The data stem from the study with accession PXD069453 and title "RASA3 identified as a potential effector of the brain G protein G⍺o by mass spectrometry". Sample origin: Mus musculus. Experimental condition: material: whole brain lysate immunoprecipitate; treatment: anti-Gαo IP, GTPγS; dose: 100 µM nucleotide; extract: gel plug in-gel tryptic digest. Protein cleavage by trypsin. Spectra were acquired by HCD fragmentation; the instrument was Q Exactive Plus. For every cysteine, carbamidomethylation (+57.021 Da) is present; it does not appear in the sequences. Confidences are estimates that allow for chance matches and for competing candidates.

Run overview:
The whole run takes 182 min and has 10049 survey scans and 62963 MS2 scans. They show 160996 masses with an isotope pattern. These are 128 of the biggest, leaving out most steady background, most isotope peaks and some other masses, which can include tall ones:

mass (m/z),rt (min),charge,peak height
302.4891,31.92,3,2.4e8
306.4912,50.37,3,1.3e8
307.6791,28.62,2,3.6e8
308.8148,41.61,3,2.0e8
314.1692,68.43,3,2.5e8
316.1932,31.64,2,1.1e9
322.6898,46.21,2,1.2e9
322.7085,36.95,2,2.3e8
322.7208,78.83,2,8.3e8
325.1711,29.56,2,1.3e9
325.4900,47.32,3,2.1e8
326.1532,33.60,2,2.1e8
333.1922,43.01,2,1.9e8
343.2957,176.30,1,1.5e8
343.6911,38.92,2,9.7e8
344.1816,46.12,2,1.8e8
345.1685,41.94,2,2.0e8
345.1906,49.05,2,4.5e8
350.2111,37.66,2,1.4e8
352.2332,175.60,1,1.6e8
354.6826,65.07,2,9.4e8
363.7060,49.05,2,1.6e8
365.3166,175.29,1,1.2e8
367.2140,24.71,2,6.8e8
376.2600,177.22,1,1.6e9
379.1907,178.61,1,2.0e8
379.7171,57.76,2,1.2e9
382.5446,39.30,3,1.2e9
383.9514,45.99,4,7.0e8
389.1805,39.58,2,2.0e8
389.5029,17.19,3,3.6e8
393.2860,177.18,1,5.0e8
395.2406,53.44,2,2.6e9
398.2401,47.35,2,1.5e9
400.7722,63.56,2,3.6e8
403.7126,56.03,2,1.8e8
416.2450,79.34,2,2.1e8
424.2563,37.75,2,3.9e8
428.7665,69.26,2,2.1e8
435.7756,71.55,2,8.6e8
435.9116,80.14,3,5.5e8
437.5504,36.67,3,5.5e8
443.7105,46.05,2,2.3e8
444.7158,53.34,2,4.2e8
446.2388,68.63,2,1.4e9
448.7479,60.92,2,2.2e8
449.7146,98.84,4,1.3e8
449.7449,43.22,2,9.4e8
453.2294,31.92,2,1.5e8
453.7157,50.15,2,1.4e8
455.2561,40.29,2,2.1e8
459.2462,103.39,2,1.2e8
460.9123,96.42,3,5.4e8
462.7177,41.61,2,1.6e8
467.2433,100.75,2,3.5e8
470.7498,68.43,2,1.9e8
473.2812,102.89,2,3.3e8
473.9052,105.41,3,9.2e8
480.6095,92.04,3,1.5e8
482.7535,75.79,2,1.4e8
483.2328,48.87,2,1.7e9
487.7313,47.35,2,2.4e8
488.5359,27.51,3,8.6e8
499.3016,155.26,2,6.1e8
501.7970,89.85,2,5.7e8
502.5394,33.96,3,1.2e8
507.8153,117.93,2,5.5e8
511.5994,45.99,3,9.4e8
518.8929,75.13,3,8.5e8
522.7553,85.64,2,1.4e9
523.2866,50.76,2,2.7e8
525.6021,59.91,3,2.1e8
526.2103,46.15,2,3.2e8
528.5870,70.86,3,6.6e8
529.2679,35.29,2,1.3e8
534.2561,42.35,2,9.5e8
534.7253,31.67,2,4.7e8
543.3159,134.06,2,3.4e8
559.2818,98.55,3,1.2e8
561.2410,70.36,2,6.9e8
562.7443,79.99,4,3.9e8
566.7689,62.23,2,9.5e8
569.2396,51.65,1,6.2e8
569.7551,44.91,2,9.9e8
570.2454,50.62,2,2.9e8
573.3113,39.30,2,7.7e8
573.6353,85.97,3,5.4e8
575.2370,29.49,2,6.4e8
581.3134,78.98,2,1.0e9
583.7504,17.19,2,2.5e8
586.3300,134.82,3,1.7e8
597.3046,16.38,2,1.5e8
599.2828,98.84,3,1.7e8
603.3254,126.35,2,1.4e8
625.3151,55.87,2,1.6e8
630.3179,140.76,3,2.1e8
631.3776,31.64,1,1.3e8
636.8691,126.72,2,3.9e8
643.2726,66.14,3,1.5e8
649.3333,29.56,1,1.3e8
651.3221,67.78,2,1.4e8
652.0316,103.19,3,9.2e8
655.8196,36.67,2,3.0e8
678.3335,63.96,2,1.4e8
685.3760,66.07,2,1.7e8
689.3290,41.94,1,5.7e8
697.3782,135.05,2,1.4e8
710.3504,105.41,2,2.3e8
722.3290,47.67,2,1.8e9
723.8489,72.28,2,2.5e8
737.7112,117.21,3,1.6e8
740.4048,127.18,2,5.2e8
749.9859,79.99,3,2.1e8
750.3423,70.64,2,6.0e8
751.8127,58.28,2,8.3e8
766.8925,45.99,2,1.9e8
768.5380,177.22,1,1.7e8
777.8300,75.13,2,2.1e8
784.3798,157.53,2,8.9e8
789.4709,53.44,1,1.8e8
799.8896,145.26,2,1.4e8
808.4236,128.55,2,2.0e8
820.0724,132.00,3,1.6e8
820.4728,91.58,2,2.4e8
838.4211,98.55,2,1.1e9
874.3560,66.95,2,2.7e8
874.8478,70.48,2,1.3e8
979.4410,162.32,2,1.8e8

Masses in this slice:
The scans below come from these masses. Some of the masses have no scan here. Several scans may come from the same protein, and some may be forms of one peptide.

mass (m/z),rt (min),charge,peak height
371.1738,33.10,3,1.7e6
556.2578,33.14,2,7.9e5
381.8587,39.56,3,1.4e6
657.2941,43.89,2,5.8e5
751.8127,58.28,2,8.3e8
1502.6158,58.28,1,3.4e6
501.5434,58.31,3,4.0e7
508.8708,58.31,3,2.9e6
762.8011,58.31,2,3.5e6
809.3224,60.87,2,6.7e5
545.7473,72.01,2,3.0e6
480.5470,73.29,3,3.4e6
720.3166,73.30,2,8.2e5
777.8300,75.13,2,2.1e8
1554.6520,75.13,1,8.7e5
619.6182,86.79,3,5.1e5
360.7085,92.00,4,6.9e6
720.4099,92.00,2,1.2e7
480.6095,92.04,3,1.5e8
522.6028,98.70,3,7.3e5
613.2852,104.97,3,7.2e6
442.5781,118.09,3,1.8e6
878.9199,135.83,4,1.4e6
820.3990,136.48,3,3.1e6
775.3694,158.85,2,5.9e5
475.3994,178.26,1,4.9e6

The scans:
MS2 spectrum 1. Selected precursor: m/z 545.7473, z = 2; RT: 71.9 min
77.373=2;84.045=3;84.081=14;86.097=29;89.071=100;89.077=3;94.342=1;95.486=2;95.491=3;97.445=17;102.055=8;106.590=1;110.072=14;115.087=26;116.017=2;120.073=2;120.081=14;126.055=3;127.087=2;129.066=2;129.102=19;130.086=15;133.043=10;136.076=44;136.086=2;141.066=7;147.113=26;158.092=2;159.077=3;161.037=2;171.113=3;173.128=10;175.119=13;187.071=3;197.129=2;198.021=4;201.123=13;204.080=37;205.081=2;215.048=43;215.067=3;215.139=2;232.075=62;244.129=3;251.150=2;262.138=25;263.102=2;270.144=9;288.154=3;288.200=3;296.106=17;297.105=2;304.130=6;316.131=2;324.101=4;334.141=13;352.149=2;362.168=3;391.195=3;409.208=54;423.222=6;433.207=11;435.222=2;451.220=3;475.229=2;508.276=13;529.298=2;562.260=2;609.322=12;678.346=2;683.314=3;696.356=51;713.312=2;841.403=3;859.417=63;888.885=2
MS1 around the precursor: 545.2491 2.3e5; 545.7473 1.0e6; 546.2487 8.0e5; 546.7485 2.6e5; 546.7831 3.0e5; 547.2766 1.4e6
Ions assigned:
ion	m/z
y1 +K	147.11
y2 +D	262.14
y3 +F	409.21
y4 +V	508.28
y5 +T	609.32
y6 +S	696.36
y7 +Y	859.42
b2 +AC	232.08
y1-H2O	129.10
y1-NH3	130.09
y2-H2O	244.13
y3-H2O	391.20
y6-H2O	678.35
y7-H2O	841.40
a2	204.08
int. TV-CO	173.13
int. TV	201.12
int. FD	263.10
int. STV-H2O	270.14
int. STV	288.15
int. CY-CO	296.11
int. CY	324.10
int. YST-H2O	334.14
int. YST	352.15
int. VFD	362.17
int. STVF	435.22
int. YSTV	451.22
immonium K-NH3	84.08
immonium F	120.08
immonium C(cam)	133.04
immonium Y	136.08
Suggested sequence: ACYSTVFDK
Estimated probability: 99%

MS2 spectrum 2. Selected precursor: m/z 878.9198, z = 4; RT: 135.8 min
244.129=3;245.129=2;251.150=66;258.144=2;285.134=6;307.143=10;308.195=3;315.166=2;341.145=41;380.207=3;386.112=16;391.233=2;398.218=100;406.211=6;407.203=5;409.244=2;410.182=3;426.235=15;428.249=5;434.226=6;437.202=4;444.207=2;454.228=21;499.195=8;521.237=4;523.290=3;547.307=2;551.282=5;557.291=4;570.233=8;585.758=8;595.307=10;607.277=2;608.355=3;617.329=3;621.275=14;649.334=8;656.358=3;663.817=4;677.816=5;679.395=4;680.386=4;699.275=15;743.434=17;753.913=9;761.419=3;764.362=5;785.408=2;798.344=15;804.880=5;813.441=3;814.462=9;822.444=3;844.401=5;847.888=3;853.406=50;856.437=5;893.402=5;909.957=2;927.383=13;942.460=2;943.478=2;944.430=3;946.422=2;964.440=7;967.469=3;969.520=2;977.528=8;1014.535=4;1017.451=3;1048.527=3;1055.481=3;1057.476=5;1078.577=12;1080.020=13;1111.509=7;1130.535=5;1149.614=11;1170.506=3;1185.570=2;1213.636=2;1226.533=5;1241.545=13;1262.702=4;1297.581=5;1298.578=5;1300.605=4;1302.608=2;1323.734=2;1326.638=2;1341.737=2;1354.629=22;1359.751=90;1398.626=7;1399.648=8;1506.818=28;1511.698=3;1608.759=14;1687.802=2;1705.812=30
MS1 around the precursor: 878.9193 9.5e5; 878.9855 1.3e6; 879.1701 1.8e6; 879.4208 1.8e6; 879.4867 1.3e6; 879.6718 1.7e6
Ions assigned: nothing assigned
Suggested sequence: unidentified

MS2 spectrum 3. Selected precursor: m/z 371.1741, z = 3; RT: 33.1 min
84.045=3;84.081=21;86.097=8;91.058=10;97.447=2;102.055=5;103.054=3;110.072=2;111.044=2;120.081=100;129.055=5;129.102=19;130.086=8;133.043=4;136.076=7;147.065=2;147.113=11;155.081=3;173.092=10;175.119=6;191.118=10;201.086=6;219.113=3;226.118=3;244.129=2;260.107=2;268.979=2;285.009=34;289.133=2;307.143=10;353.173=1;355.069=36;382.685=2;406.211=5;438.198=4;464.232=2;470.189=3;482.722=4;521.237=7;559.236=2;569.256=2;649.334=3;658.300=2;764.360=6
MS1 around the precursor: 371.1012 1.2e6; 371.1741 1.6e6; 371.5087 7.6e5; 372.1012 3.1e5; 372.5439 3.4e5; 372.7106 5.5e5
Ions assigned:
ion	m/z
y1 +K	147.11
y2 +C	307.14
y3 +V	406.21
y4 +D	521.24
y5 +K	649.33
y6 +D	764.36
y6++	382.69
y8++ +AE	482.72
b2 +FA	219.11
y1-H2O	129.10
y1-NH3	130.09
y2-H2O	289.13
y7-H2O++	438.20
a2	191.12
int. AE-CO	173.09
int. AE	201.09
int. DK	244.13
int. VC	260.11
immonium E-H2O	84.05
immonium K-NH3	84.08
immonium E	102.06
immonium F	120.08
immonium C(cam)	133.04
Suggested sequence: FAEDKDVCK
Estimated probability: 99%

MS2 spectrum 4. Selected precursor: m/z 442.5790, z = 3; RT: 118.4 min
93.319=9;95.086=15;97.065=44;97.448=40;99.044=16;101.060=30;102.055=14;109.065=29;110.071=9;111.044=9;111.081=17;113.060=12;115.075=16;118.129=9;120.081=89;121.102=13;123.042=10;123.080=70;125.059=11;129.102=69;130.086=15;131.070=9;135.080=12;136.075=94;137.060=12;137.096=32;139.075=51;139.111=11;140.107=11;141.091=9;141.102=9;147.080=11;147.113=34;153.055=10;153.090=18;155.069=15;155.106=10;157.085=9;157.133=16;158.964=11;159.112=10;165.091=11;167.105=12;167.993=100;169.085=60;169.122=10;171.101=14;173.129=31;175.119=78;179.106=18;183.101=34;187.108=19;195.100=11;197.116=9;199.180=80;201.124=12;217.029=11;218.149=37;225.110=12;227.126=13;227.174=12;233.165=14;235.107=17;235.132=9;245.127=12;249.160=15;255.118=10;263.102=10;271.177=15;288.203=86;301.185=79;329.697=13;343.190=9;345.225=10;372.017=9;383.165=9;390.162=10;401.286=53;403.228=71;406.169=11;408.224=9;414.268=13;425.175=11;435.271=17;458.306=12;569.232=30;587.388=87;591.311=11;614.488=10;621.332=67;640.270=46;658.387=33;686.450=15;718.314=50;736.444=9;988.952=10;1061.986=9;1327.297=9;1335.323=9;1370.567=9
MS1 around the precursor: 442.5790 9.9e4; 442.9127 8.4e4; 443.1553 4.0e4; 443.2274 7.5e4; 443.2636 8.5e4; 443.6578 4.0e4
Ions assigned:
ion	m/z
y1 +R	175.12
y2 +L	288.20
y3 +L	401.29
y5 +SV	587.39
y6 +V	686.45
b3 +(ac)-HPE	406.17
b4 +Y	569.23
b5 +A	640.27
y2-NH3	271.18
int. PEY	390.16
immonium E	102.06
immonium H	110.07
immonium Y	136.08
Suggested sequence: (ac)-HPEYAVSVLLR
Estimated probability: 75%

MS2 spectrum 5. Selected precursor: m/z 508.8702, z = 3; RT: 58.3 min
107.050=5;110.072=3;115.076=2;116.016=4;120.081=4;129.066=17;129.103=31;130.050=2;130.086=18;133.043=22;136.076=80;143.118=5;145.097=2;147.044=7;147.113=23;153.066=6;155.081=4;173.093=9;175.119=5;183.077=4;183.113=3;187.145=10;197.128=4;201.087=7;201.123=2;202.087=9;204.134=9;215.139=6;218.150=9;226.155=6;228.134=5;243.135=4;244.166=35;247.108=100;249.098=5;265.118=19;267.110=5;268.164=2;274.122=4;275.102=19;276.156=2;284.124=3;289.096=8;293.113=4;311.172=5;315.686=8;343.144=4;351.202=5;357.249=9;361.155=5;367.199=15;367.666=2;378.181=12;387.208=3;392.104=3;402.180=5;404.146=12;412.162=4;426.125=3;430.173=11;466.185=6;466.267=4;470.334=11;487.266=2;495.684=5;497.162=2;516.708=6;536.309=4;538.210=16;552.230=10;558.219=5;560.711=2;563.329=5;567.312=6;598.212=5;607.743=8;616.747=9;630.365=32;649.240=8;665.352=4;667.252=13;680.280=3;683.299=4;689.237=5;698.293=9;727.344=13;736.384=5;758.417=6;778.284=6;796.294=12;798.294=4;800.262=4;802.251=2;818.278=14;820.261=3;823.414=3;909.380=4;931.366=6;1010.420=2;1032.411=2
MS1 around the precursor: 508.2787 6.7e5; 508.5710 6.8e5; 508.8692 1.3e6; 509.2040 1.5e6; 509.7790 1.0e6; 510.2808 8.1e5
Ions assigned:
ion	m/z
y1 +K	147.11
y2 +A	218.15
y3 +C	378.18
y4 +C	538.21
y5 +E	667.25
y6 +E(na)	818.28
y7 +L	931.37
y7++	466.19
y8 +T	1032.41
y8++	516.71
y9++ +A	552.23
y10++ +E	616.75
b2 +EY	293.11
y1-H2O	129.10
y1-NH3	130.09
y2-NH3	201.12
y3-NH3	361.16
y5-H2O	649.24
y6-H2O	800.26
y10-H2O++	607.74
b2-H2O	275.10
b3-H2O	404.15
a2	265.12
int. CCA	392.10
immonium C(cam)	133.04
immonium Y	136.08
Suggested sequence: EYEATLEECCAK with a sodium ion in place of a proton (+21.982 Da) (unlocalised)
Estimated probability: 90%

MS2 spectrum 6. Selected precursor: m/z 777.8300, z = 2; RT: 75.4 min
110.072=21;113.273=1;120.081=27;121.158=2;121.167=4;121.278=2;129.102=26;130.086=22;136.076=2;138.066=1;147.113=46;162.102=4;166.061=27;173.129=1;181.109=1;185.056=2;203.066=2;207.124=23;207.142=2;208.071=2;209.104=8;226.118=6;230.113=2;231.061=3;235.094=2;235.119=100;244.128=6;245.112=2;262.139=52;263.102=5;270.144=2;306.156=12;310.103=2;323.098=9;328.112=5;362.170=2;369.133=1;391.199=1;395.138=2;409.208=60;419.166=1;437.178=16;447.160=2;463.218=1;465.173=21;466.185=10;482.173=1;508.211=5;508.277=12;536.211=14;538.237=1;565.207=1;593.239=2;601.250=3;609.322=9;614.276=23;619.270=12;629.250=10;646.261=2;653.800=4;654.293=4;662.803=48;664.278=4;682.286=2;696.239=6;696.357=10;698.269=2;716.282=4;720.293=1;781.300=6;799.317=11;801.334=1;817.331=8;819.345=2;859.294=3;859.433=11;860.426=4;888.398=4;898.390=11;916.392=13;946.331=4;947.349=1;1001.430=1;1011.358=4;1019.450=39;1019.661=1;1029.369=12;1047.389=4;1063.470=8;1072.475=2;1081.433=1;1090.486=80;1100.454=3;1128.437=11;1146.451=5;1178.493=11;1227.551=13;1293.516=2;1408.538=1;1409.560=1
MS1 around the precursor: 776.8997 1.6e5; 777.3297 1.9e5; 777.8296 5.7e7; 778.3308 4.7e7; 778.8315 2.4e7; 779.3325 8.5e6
Against scan 1, the neutral mass is about 464.17 Da heavier. The peaks in common include scan 1's y1, y2, y3, y4, y5 and y6. Shifted by that mass: scan 1's b2 to 696.24 (b6 here).
Ions assigned:
ion	m/z
y1 +K	147.11
y2 +D	262.14
y3 +F	409.21
y4 +V	508.28
y5 +T	609.32
y6 +S	696.36
y8 +CY	1019.45
y9 +A	1090.49
y10 +H	1227.55
y10++	614.28
y11++ +P	662.80
b2 +DD	231.06
b3 +P	328.11
b4 +H	465.17
b5 +A	536.21
b6 +C	696.24
b7 +Y	859.29
b8 +S	946.33
b9 +T	1047.39
b10 +V	1146.45
b11 +F	1293.52
b12 +D	1408.54
y1-H2O	129.10
y1-NH3	130.09
y2-H2O	244.13
y2-NH3	245.11
y3-H2O	391.20
y8-H2O	1001.43
y9-H2O	1072.48
y11-H2O++	653.80
y11-NH3++	654.29
b3-H2O	310.10
b4-H2O	447.16
b9-H2O	1029.37
b10-H2O	1128.44
a2	203.07
a4	437.18
a5	508.21
int. HA-CO	181.11
int. PH-CO	207.12
int. HA	209.10
int. PH	235.12
int. FD	263.10
int. PHA	306.16
int. VFD	362.17
int. HAC	369.13
int. ACY	395.14
int. TVFD	463.22
int. PHAC	466.19
int. ACYS	482.17
int. PHACY	629.25
int. PHACYS	716.28
immonium H	110.07
immonium F	120.08
immonium Y	136.08
Suggested sequence: DDPHACYSTVFDK
Estimated probability: 99%

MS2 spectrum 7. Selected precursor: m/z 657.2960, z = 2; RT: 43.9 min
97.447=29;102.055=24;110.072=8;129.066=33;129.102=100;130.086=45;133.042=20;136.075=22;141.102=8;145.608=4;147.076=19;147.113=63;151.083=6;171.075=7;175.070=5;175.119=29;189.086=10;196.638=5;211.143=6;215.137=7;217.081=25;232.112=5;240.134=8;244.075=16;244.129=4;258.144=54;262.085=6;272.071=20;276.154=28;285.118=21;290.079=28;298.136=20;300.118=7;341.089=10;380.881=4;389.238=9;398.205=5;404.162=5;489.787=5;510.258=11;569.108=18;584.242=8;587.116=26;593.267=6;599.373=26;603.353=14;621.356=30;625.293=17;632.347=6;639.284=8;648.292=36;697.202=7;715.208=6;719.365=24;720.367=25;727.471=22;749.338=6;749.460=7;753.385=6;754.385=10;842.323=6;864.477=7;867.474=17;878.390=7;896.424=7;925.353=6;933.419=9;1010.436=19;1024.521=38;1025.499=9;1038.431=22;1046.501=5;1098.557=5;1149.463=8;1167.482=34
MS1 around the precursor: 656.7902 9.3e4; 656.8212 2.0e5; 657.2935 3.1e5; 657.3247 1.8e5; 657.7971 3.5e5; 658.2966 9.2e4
Ions assigned:
ion	m/z
y1 +K	147.11
y2 +E	276.15
y3 +L	389.24
y5 +PL	599.37
y6 +K	727.47
y7 +D(na)	864.48
y8 +C	1024.52
b2 +EC	290.08
b4 +CD(na)	587.12
b5 +K	715.21
b7 +PL	925.35
b8 +L	1038.43
b9 +E	1167.48
b9++	584.24
y1-H2O	129.10
y1-NH3	130.09
y2-H2O	258.14
b2-H2O	272.07
b4-H2O	569.11
b5-H2O	697.20
b9-H2O	1149.46
a1	102.06
a2	262.09
a8	1010.44
precursor-H2O++	648.29
int. PL	211.14
immonium C(cam)	133.04
Suggested sequence: ECCDKPLLEK and a sodium ion in place of a proton (+21.982 Da), position not fixed by the fragments
Estimated probability: 90%

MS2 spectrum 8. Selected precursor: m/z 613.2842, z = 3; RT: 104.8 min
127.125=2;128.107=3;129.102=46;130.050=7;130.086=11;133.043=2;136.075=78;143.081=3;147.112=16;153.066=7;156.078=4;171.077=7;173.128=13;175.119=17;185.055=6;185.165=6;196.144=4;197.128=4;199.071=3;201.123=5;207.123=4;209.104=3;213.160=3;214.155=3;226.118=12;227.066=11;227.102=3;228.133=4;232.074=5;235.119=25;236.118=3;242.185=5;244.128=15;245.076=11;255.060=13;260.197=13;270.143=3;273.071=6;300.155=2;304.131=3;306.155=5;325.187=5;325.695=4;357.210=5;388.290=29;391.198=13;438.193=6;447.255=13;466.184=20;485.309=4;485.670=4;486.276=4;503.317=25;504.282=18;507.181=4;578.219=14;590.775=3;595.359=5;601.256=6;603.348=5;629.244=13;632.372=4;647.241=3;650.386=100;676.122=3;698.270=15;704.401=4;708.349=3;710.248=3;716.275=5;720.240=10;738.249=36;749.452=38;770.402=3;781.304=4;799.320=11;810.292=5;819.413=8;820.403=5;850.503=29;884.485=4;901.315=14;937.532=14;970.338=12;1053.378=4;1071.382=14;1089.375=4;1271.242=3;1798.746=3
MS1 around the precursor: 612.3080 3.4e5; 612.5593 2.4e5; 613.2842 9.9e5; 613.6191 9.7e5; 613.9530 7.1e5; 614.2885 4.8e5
Ions assigned:
ion	m/z
y1 +K	147.11
y2 +L	260.20
y3 +K	388.29
y4 +D	503.32
y5 +F	650.39
y5++	325.70
y6 +V	749.45
y7 +T	850.50
y8 +S	937.53
b2 +(ac)-DD	273.07
b4 +PH	507.18
b5 +A	578.22
b6 +C	738.25
b7 +Y	901.32
y1-H2O	129.10
y1-NH3	130.09
y2-H2O	242.19
y4-H2O	485.31
y5-H2O	632.37
b2-H2O	255.06
b6-H2O	720.24
b8-H2O	970.34
b8-H2O++	485.67
b9-H2O	1071.38
a1	130.05
a2	245.08
int. TV-CO	173.13
int. TV	201.12
int. PH-CO	207.12
int. HA	209.10
int. AC	232.07
int. PH	235.12
int. DK	244.13
int. PHA	306.16
int. DKL	357.21
int. FDK	391.20
int. PHAC	466.18
int. FDKL	504.28
int. PHACY	629.24
int. PHACYS	716.28
immonium C(cam)	133.04
immonium Y	136.08
Suggested sequence: (ac)-DDPHACYSTVFDKLK
Estimated probability: 90%

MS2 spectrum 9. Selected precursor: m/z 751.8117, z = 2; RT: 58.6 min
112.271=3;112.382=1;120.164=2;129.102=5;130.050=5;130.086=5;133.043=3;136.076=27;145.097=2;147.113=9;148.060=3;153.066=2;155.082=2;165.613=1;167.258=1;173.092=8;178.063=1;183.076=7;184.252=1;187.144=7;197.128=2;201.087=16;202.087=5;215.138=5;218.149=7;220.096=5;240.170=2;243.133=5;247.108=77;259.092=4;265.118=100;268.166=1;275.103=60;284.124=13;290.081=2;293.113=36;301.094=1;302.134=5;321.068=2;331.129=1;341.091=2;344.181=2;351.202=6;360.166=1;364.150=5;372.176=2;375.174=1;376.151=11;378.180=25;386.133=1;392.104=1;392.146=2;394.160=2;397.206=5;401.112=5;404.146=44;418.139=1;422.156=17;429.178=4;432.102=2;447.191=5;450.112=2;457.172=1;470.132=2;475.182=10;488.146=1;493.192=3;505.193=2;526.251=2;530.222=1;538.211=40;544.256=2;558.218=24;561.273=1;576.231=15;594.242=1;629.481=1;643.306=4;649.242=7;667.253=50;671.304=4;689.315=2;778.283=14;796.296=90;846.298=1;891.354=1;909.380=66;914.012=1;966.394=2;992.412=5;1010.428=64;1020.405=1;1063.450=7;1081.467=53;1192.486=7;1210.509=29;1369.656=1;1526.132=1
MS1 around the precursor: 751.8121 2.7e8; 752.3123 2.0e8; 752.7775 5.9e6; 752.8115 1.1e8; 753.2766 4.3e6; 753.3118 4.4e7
Relative to scan 5, this peptide measures about 21.98 Da lighter. The peaks in common include scan 5's b2, y1, y2, y3, y4 and y5. Moved by the same mass: that scan's y6 to 796.30, y7 to 909.38, y8 to 1010.43.
Ions assigned:
ion	m/z
y1 +K	147.11
y2 +A	218.15
y3 +C	378.18
y4 +C	538.21
y5 +E	667.25
y6 +E	796.30
y7 +L	909.38
y8 +T	1010.43
y9 +A	1081.47
y10 +E	1210.51
b2 +EY	293.11
b3 +E	422.16
b4 +A	493.19
b5 +T	594.24
y1-H2O	129.10
y1-NH3	130.09
y5-H2O	649.24
y6-H2O	778.28
y8-H2O	992.41
y9-H2O	1063.45
y10-H2O	1192.49
b2-H2O	275.10
b3-H2O	404.15
b4-H2O	475.18
b5-H2O	576.23
b6-H2O	689.32
a2	265.12
a3	394.16
int. AT-CO	145.10
int. AT-H2O	155.08
int. AT	173.09
int. EA-H2O	183.08
int. TL-CO	187.14
int. TL-H2O	197.13
int. EA	201.09
int. TL	215.14
int. LE	243.13
int. EE	259.09
int. EAT-H2O	284.12
int. EC	290.08
int. EAT	302.13
int. CC	321.07
int. TLE	344.18
int. YEA	364.15
int. LEE	372.18
int. CCA	392.10
int. ECC-H2O	432.10
int. ECC	450.11
immonium C(cam)	133.04
immonium Y	136.08
Suggested sequence: EYEATLEECCAK
Estimated probability: 99%

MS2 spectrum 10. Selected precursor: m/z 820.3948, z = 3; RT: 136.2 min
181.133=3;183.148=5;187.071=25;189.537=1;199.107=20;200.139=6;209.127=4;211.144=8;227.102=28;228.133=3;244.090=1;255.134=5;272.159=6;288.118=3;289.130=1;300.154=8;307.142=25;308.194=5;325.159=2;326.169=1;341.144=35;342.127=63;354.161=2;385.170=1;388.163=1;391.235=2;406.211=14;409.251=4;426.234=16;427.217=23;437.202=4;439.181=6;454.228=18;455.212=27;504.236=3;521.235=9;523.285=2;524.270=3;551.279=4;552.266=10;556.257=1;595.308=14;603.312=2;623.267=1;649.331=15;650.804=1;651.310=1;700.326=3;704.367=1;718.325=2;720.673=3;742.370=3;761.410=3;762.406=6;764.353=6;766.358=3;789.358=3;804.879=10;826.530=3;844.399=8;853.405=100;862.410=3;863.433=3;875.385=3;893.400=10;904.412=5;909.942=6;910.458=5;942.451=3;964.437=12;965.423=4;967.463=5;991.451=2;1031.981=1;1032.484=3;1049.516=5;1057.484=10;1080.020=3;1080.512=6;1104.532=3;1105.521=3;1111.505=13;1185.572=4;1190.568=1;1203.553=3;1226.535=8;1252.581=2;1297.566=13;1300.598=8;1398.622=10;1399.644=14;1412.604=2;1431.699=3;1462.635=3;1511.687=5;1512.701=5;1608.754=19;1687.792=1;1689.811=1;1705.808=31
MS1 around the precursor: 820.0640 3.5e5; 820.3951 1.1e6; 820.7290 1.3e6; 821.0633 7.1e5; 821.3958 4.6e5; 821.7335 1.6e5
Against scan 3, the neutral mass is about 1347.66 Da heavier. Shared peaks include that scan's y2, y3, y4, y5 and y6.
Ions assigned:
ion	m/z
y2 +CK	307.14
y3 +V	406.21
y4 +D	521.24
y5 +K	649.33
y6 +D	764.35
y7 +E	893.40
y8 +A	964.44
y9 +F	1111.51
y9++	556.26
y10 +D	1226.54
y11 +A	1297.57
y12 +T	1398.62
y13 +L	1511.69
y14 +P	1608.75
y14++	804.88
y15 +P	1705.81
y15++	853.41
y16++ +L	909.94
y17++ +N(deam)	967.46
y18++ +E	1031.98
y19++ +P	1080.51
y19+++	720.67
b2 +DA	187.07
b3 +I	300.15
y2-H2O	289.13
y7-H2O	875.39
y15-H2O	1687.79
y15-H2O++	844.40
b6-H2O	623.27
a3	272.16
int. IP-CO	183.15
int. PE-CO	199.11
int. IP	211.14
int. PE	227.10
int. TAD	288.12
int. LPP	308.19
int. N(deam)LP	326.17
int. PEN(deam)	342.13
int. IPEN(deam)	455.21
int. PEN(deam)LP	552.27
int. PPLTAD	595.31
y18++ 13C	1032.48
y13 13C	1512.70
Suggested sequence: DAIPEN(deam)LPPLTADFAEDKDVCK
Estimated probability: 98%

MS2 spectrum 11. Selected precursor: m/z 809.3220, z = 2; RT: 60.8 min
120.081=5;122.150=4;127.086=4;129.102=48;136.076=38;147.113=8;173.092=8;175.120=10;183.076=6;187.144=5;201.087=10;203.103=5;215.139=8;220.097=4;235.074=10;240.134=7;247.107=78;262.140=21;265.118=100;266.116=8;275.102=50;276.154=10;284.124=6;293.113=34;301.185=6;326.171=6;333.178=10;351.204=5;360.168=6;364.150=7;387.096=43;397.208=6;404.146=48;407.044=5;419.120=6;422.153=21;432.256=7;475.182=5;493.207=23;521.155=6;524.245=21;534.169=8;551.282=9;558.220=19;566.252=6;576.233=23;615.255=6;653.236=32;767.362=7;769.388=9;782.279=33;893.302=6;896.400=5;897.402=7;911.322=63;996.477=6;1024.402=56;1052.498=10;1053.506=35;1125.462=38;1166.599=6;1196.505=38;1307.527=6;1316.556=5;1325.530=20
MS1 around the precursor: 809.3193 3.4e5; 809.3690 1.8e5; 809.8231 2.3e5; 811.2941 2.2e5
Relative to scan 9, this peptide measures about 115.02 Da heavier. Recurring here: scan 9's b2 and b3. Shifted by that mass: scan 9's y1 to 262.14 (y2 here), y2 to 333.18 (y3 here), y3 to 493.21 (y4 here), y4 to 653.24 (y5 here), y5 to 782.28 (y6 here).
Ions assigned:
ion	m/z
y2 +KD	262.14
y3 +A	333.18
y4 +C	493.21
y5 +C	653.24
y6 +E	782.28
y7 +E	911.32
y8 +L	1024.40
y10 +AT	1196.51
y11 +E	1325.53
b2 +EY	293.11
b3 +E	422.15
y7-H2O	893.30
y11-H2O	1307.53
b2-H2O	275.10
b3-H2O	404.15
b4-H2O	475.18
b5-H2O	576.23
a2	265.12
int. AT	173.09
int. EA-H2O	183.08
int. TL-CO	187.14
int. EA	201.09
int. TL	215.14
int. CAK	360.17
int. YEA	364.15
int. EEC	419.12
immonium Y	136.08
Suggested sequence: EYEATLEECCAKD
Estimated probability: 99%

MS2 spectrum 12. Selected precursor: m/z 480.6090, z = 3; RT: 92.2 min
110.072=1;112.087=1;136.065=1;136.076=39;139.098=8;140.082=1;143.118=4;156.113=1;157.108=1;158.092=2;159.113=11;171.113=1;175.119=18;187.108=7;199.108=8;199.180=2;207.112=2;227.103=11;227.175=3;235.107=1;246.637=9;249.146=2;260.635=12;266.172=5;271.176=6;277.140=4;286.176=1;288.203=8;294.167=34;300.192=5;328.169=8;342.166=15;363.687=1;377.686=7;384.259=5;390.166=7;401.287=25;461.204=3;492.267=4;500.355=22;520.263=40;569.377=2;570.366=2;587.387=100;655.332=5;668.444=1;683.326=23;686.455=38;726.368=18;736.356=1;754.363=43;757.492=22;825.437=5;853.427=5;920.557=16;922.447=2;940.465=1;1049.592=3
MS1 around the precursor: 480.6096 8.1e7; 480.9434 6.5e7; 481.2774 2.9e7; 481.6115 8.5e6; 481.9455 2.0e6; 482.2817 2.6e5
Ions assigned:
ion	m/z
y1 +R	175.12
y2 +L	288.20
y3 +L	401.29
y4 +V	500.36
y5 +S	587.39
y6 +V	686.46
y7 +A	757.49
y8 +Y	920.56
y9 +E	1049.59
b2 +RH	294.17
b4 +PE	520.26
b4++	260.64
b5 +Y	683.33
b5++	342.17
b6 +A	754.36
b6++	377.69
b7 +V	853.43
b8 +S	940.47
y1-H2O	157.11
y1-NH3	158.09
y2-NH3	271.18
y3-NH3	384.26
y5-H2O	569.38
y5-NH3	570.37
y6-H2O	668.44
b2-NH3	277.14
b3-H2O++	187.11
b6-H2O	736.36
b8-H2O	922.45
a2	266.17
a4	492.27
a5	655.33
a6	726.37
a7	825.44
int. AV-CO	143.12
int. AV	171.11
int. PE-CO	199.11
int. LL-CO	199.18
int. YA-CO	207.11
int. PE	227.10
int. LL	227.18
int. YA	235.11
int. VSV	286.18
int. SVL	300.19
int. PEY	390.17
int. PEYA	461.20
immonium H	110.07
immonium R-NH3	112.09
immonium Y	136.08
Suggested sequence: RHPEYAVSVLLR
Estimated probability: 99%

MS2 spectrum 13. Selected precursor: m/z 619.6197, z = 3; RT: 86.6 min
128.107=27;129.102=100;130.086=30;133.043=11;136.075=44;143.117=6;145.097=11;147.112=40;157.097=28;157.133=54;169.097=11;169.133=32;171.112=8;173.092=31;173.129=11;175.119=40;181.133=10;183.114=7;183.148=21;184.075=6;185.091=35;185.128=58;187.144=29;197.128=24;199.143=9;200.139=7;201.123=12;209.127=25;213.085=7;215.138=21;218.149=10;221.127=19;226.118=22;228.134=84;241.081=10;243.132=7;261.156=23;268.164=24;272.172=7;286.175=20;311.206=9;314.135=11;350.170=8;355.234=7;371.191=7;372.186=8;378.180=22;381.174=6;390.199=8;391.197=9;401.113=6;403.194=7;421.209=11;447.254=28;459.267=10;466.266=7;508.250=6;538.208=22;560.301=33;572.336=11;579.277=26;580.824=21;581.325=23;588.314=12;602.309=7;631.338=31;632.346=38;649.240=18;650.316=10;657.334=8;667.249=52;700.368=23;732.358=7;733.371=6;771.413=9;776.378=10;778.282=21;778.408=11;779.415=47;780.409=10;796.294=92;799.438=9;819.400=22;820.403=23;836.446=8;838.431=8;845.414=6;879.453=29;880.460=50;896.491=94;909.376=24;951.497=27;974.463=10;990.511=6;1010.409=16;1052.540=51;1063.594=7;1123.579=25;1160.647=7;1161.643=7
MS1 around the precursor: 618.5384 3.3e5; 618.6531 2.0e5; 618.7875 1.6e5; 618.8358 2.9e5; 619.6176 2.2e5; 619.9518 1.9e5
Compared with scan 9, the neutral mass is about 354.23 Da heavier. Recurring here: that scan's y1, y2, y3, y4, y5, y6 and y7. Moved by the same mass: that scan's b3 to 776.38 (b6 here).
Ions assigned:
ion	m/z
y1 +K	147.11
y2 +A	218.15
y3 +C	378.18
y4 +C	538.21
y5 +E	667.25
y6 +E	796.29
y7 +L	909.38
b2 +LA	185.13
b3 +K(ac)	355.23
b6 +EYE	776.38
y1-H2O	129.10
y1-NH3	130.09
y2-H2O	200.14
y2-NH3	201.12
y5-H2O	649.24
y6-H2O	778.28
b4-H2O	466.27
a2	157.13
int. ATL-H2O	268.16
int. ATL	286.18
int. AK(ac)E	371.19
immonium C(cam)	133.04
immonium Y	136.08
immonium K(ac)	143.12
Suggested sequence: LAK(ac)EYEATLEECCAK
Estimated probability: 55%
Other candidates: (ac)-LAKEYEATLEECCAK, 30%
Positional isomers that this scan does not fully resolve.

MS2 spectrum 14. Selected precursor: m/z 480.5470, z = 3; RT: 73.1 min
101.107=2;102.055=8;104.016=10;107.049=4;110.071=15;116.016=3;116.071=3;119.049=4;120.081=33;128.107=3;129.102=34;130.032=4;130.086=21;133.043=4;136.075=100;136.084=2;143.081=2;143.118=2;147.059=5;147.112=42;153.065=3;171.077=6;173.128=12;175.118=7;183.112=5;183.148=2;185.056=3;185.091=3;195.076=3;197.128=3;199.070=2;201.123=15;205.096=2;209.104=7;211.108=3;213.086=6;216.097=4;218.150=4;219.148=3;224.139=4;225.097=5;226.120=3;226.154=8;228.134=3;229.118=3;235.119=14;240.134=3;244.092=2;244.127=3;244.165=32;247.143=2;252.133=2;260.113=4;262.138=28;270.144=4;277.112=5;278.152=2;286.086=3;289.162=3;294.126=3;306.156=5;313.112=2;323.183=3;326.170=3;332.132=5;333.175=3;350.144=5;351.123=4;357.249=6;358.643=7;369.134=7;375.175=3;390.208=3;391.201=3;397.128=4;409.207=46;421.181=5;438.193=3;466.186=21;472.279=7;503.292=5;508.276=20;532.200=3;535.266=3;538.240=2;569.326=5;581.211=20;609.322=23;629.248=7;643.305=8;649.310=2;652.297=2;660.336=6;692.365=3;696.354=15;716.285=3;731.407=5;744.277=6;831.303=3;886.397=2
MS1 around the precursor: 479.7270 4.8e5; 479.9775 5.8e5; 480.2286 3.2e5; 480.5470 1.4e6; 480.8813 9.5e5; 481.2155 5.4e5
Relative to scan 6, the neutral mass is about 115.03 Da lighter. The peaks in common include scan 6's y1, y2, y3, y4, y5 and y6. Shifted by that mass: that scan's b3 to 213.09 (b2 here), b4 to 350.14 (b3 here), b5 to 421.18 (b4 here), b6 to 581.21 (b5 here), b7 to 744.28 (b6 here).
Ions assigned:
ion	m/z
y1 +K	147.11
y2 +D	262.14
y3 +F	409.21
y4 +V	508.28
y5 +T	609.32
y6 +S	696.35
b2 +DP	213.09
b3 +H	350.14
b4 +A	421.18
b5 +C	581.21
b6 +Y	744.28
b7 +S	831.30
y1-H2O	129.10
y1-NH3	130.09
y2-H2O	244.13
b2-H2O	195.08
b3-H2O	332.13
a2	185.09
int. TV-CO	173.13
int. TV-H2O	183.11
int. TV	201.12
int. HA	209.10
int. VF-CO	219.15
int. PH	235.12
int. VF	247.14
int. PHA	306.16
int. HAC	369.13
int. PHAC	466.19
int. PHACY	629.25
immonium K	101.11
immonium H	110.07
immonium F	120.08
immonium C(cam)	133.04
immonium Y	136.08
Suggested sequence: DPHACYSTVFDK
Estimated probability: 99%

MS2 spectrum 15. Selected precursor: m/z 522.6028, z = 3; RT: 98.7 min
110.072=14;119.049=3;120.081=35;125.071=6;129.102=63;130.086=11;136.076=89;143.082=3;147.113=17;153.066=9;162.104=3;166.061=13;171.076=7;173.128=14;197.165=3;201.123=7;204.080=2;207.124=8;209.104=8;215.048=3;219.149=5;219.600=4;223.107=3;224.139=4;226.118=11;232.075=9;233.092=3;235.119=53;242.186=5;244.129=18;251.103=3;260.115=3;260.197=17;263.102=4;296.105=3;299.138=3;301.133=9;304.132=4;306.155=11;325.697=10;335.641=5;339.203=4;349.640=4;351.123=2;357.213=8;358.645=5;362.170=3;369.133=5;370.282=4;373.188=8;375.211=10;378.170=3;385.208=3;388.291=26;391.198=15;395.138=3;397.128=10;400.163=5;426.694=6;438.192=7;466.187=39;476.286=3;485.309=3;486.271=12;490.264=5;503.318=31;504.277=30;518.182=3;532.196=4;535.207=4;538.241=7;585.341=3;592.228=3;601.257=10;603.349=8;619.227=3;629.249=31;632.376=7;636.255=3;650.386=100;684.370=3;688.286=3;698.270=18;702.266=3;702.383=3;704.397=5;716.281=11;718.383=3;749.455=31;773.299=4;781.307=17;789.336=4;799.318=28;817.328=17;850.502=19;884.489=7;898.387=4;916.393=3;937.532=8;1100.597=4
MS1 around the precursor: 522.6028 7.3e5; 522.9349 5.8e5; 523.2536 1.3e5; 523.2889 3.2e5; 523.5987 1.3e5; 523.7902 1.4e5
Relative to scan 8, the neutral mass is about 272.04 Da lighter. Shared peaks include that scan's y2, y3, y4, y5, y5++, y6, y7 and y8.
Ions assigned:
ion	m/z
y1 +K	147.11
y2 +L	260.20
y3 +K	388.29
y4 +D	503.32
y5 +F	650.39
y5++	325.70
y6 +V	749.46
y7 +T	850.50
y8 +S	937.53
y9 +Y	1100.60
b2 +PH	235.12
b3 +A	306.16
b4 +C	466.19
b5 +Y	629.25
b6 +S	716.28
b6++	358.65
b7 +T	817.33
b8 +V	916.39
y1-H2O	129.10
y1-NH3	130.09
y2-H2O	242.19
y3-H2O	370.28
y4-H2O	485.31
y5-H2O	632.38
b6-H2O	698.27
b6-H2O++	349.64
b7-H2O	799.32
b7-H2O++	400.16
b8-H2O	898.39
a2	207.12
a4	438.19
a5	601.26
a6	688.29
a7	789.34
int. TV-CO	173.13
int. TV	201.12
int. AC-CO	204.08
int. HA	209.10
int. YS-CO	223.11
int. AC	232.08
int. YS-H2O	233.09
int. DK	244.13
int. YS	251.10
int. FD	263.10
int. DKL	357.21
int. VFD	362.17
int. HAC	369.13
int. FDK	391.20
int. ACY	395.14
int. VFDK	490.26
int. HACY	532.20
immonium H	110.07
immonium F	120.08
immonium Y	136.08
Suggested sequence: PHACYSTVFDKLK
Estimated probability: 90%

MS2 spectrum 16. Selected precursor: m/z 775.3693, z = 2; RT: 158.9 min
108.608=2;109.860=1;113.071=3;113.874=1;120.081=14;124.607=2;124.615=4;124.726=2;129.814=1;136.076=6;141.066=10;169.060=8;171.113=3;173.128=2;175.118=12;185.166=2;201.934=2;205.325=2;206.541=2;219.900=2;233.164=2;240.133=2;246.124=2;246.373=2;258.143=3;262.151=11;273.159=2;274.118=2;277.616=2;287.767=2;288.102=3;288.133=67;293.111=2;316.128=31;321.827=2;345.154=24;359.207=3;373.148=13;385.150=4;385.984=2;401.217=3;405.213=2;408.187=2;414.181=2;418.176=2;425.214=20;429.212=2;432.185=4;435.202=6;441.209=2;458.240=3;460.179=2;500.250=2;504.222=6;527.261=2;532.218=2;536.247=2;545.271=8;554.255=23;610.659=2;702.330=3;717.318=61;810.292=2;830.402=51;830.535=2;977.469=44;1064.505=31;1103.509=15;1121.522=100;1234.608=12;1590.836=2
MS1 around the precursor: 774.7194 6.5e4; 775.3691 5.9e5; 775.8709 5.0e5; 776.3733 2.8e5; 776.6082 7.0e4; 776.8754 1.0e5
Ions assigned:
ion	m/z
y1 +R	175.12
y2 +S	262.15
y3 +Y	425.21
y4 +E	554.26
y5 +Y	717.32
y6 +L	830.40
y7 +F	977.47
y8 +S	1064.51
y9 +G	1121.52
y10 +L	1234.61
b2 +D(-h2o)A	169.06
b3 +F	316.13
b4 +L	429.21
y3-NH3	408.19
y4-H2O	536.25
y9-H2O	1103.51
b7-H2O	702.33
a2	141.07
a3	288.13
a4	401.22
int. LG	171.11
int. LGS-H2O	240.13
int. LGS	258.14
int. YE	293.11
int. FLGS	405.21
immonium F	120.08
immonium Y	136.08
Suggested sequence: D(-h2o)AFLGSFLYEYSR
Estimated probability: 90%

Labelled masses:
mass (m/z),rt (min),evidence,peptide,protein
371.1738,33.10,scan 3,FAEDKDVCK,"ALB of Bos taurus, a contaminant"
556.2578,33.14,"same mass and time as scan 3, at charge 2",FAEDKDVCK,"ALB of Bos taurus, a contaminant"
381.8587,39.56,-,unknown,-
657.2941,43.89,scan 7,"ECCDKPLLEK plus a sodium ion in place of a proton (+21.982 Da), site not determined","ALB of Bos taurus, a contaminant"
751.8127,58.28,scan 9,EYEATLEECCAK,"ALB of Bos taurus, a contaminant"
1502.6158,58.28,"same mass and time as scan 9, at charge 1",EYEATLEECCAK,"ALB of Bos taurus, a contaminant"
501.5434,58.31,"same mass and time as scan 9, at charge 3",EYEATLEECCAK,"ALB of Bos taurus, a contaminant"
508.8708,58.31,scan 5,EYEATLEECCAK with a sodium ion in place of a proton (+21.982 Da) (unlocalised),"ALB of Bos taurus, a contaminant"
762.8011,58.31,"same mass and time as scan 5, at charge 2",EYEATLEECCAK + a sodium ion in place of a proton (+21.982 Da) (site open),"ALB of Bos taurus, a contaminant"
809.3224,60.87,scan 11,EYEATLEECCAKD,"ALB of Bos taurus, a contaminant"
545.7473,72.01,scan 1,ACYSTVFDK,"ALB of Bos taurus, a contaminant"
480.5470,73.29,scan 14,DPHACYSTVFDK,"ALB of Bos taurus, a contaminant"
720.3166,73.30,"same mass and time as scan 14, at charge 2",DPHACYSTVFDK,"ALB of Bos taurus, a contaminant"
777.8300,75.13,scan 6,DDPHACYSTVFDK,"ALB of Bos taurus, a contaminant"
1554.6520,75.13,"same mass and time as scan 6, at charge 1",DDPHACYSTVFDK,"ALB of Bos taurus, a contaminant"
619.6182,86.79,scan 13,LAK(ac)EYEATLEECCAK (site uncertain),"ALB of Bos taurus, a contaminant"
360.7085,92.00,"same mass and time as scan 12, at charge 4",RHPEYAVSVLLR,"ALB of Bos taurus, a contaminant"
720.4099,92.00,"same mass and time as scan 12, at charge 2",RHPEYAVSVLLR,"ALB of Bos taurus, a contaminant"
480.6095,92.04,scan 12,RHPEYAVSVLLR,"ALB of Bos taurus, a contaminant"
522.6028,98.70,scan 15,PHACYSTVFDKLK,"ALB of Bos taurus, a contaminant"
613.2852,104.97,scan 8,(ac)-DDPHACYSTVFDKLK,"ALB of Bos taurus, a contaminant"
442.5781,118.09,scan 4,(ac)-HPEYAVSVLLR (uncertain),"ALB of Bos taurus, a contaminant, if the peptide is right"
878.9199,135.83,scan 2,unknown,-
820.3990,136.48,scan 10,DAIPEN(deam)LPPLTADFAEDKDVCK,"ALB of Bos taurus, a contaminant"
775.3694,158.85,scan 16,D(-h2o)AFLGSFLYEYSR,"ALB of Bos taurus, a contaminant"
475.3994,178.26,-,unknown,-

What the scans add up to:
- Scans 1, 3, 5, 6, 7, 8, 9, 10, 11, 12, 13, 14, 15 and 16: 13 peptides of Albumin (ALB, P02769, Bos taurus), a common contaminant. These scans cover residues 300-309, 319-340 and 347-401 of its 607 residues. Scan 4 may belong here too.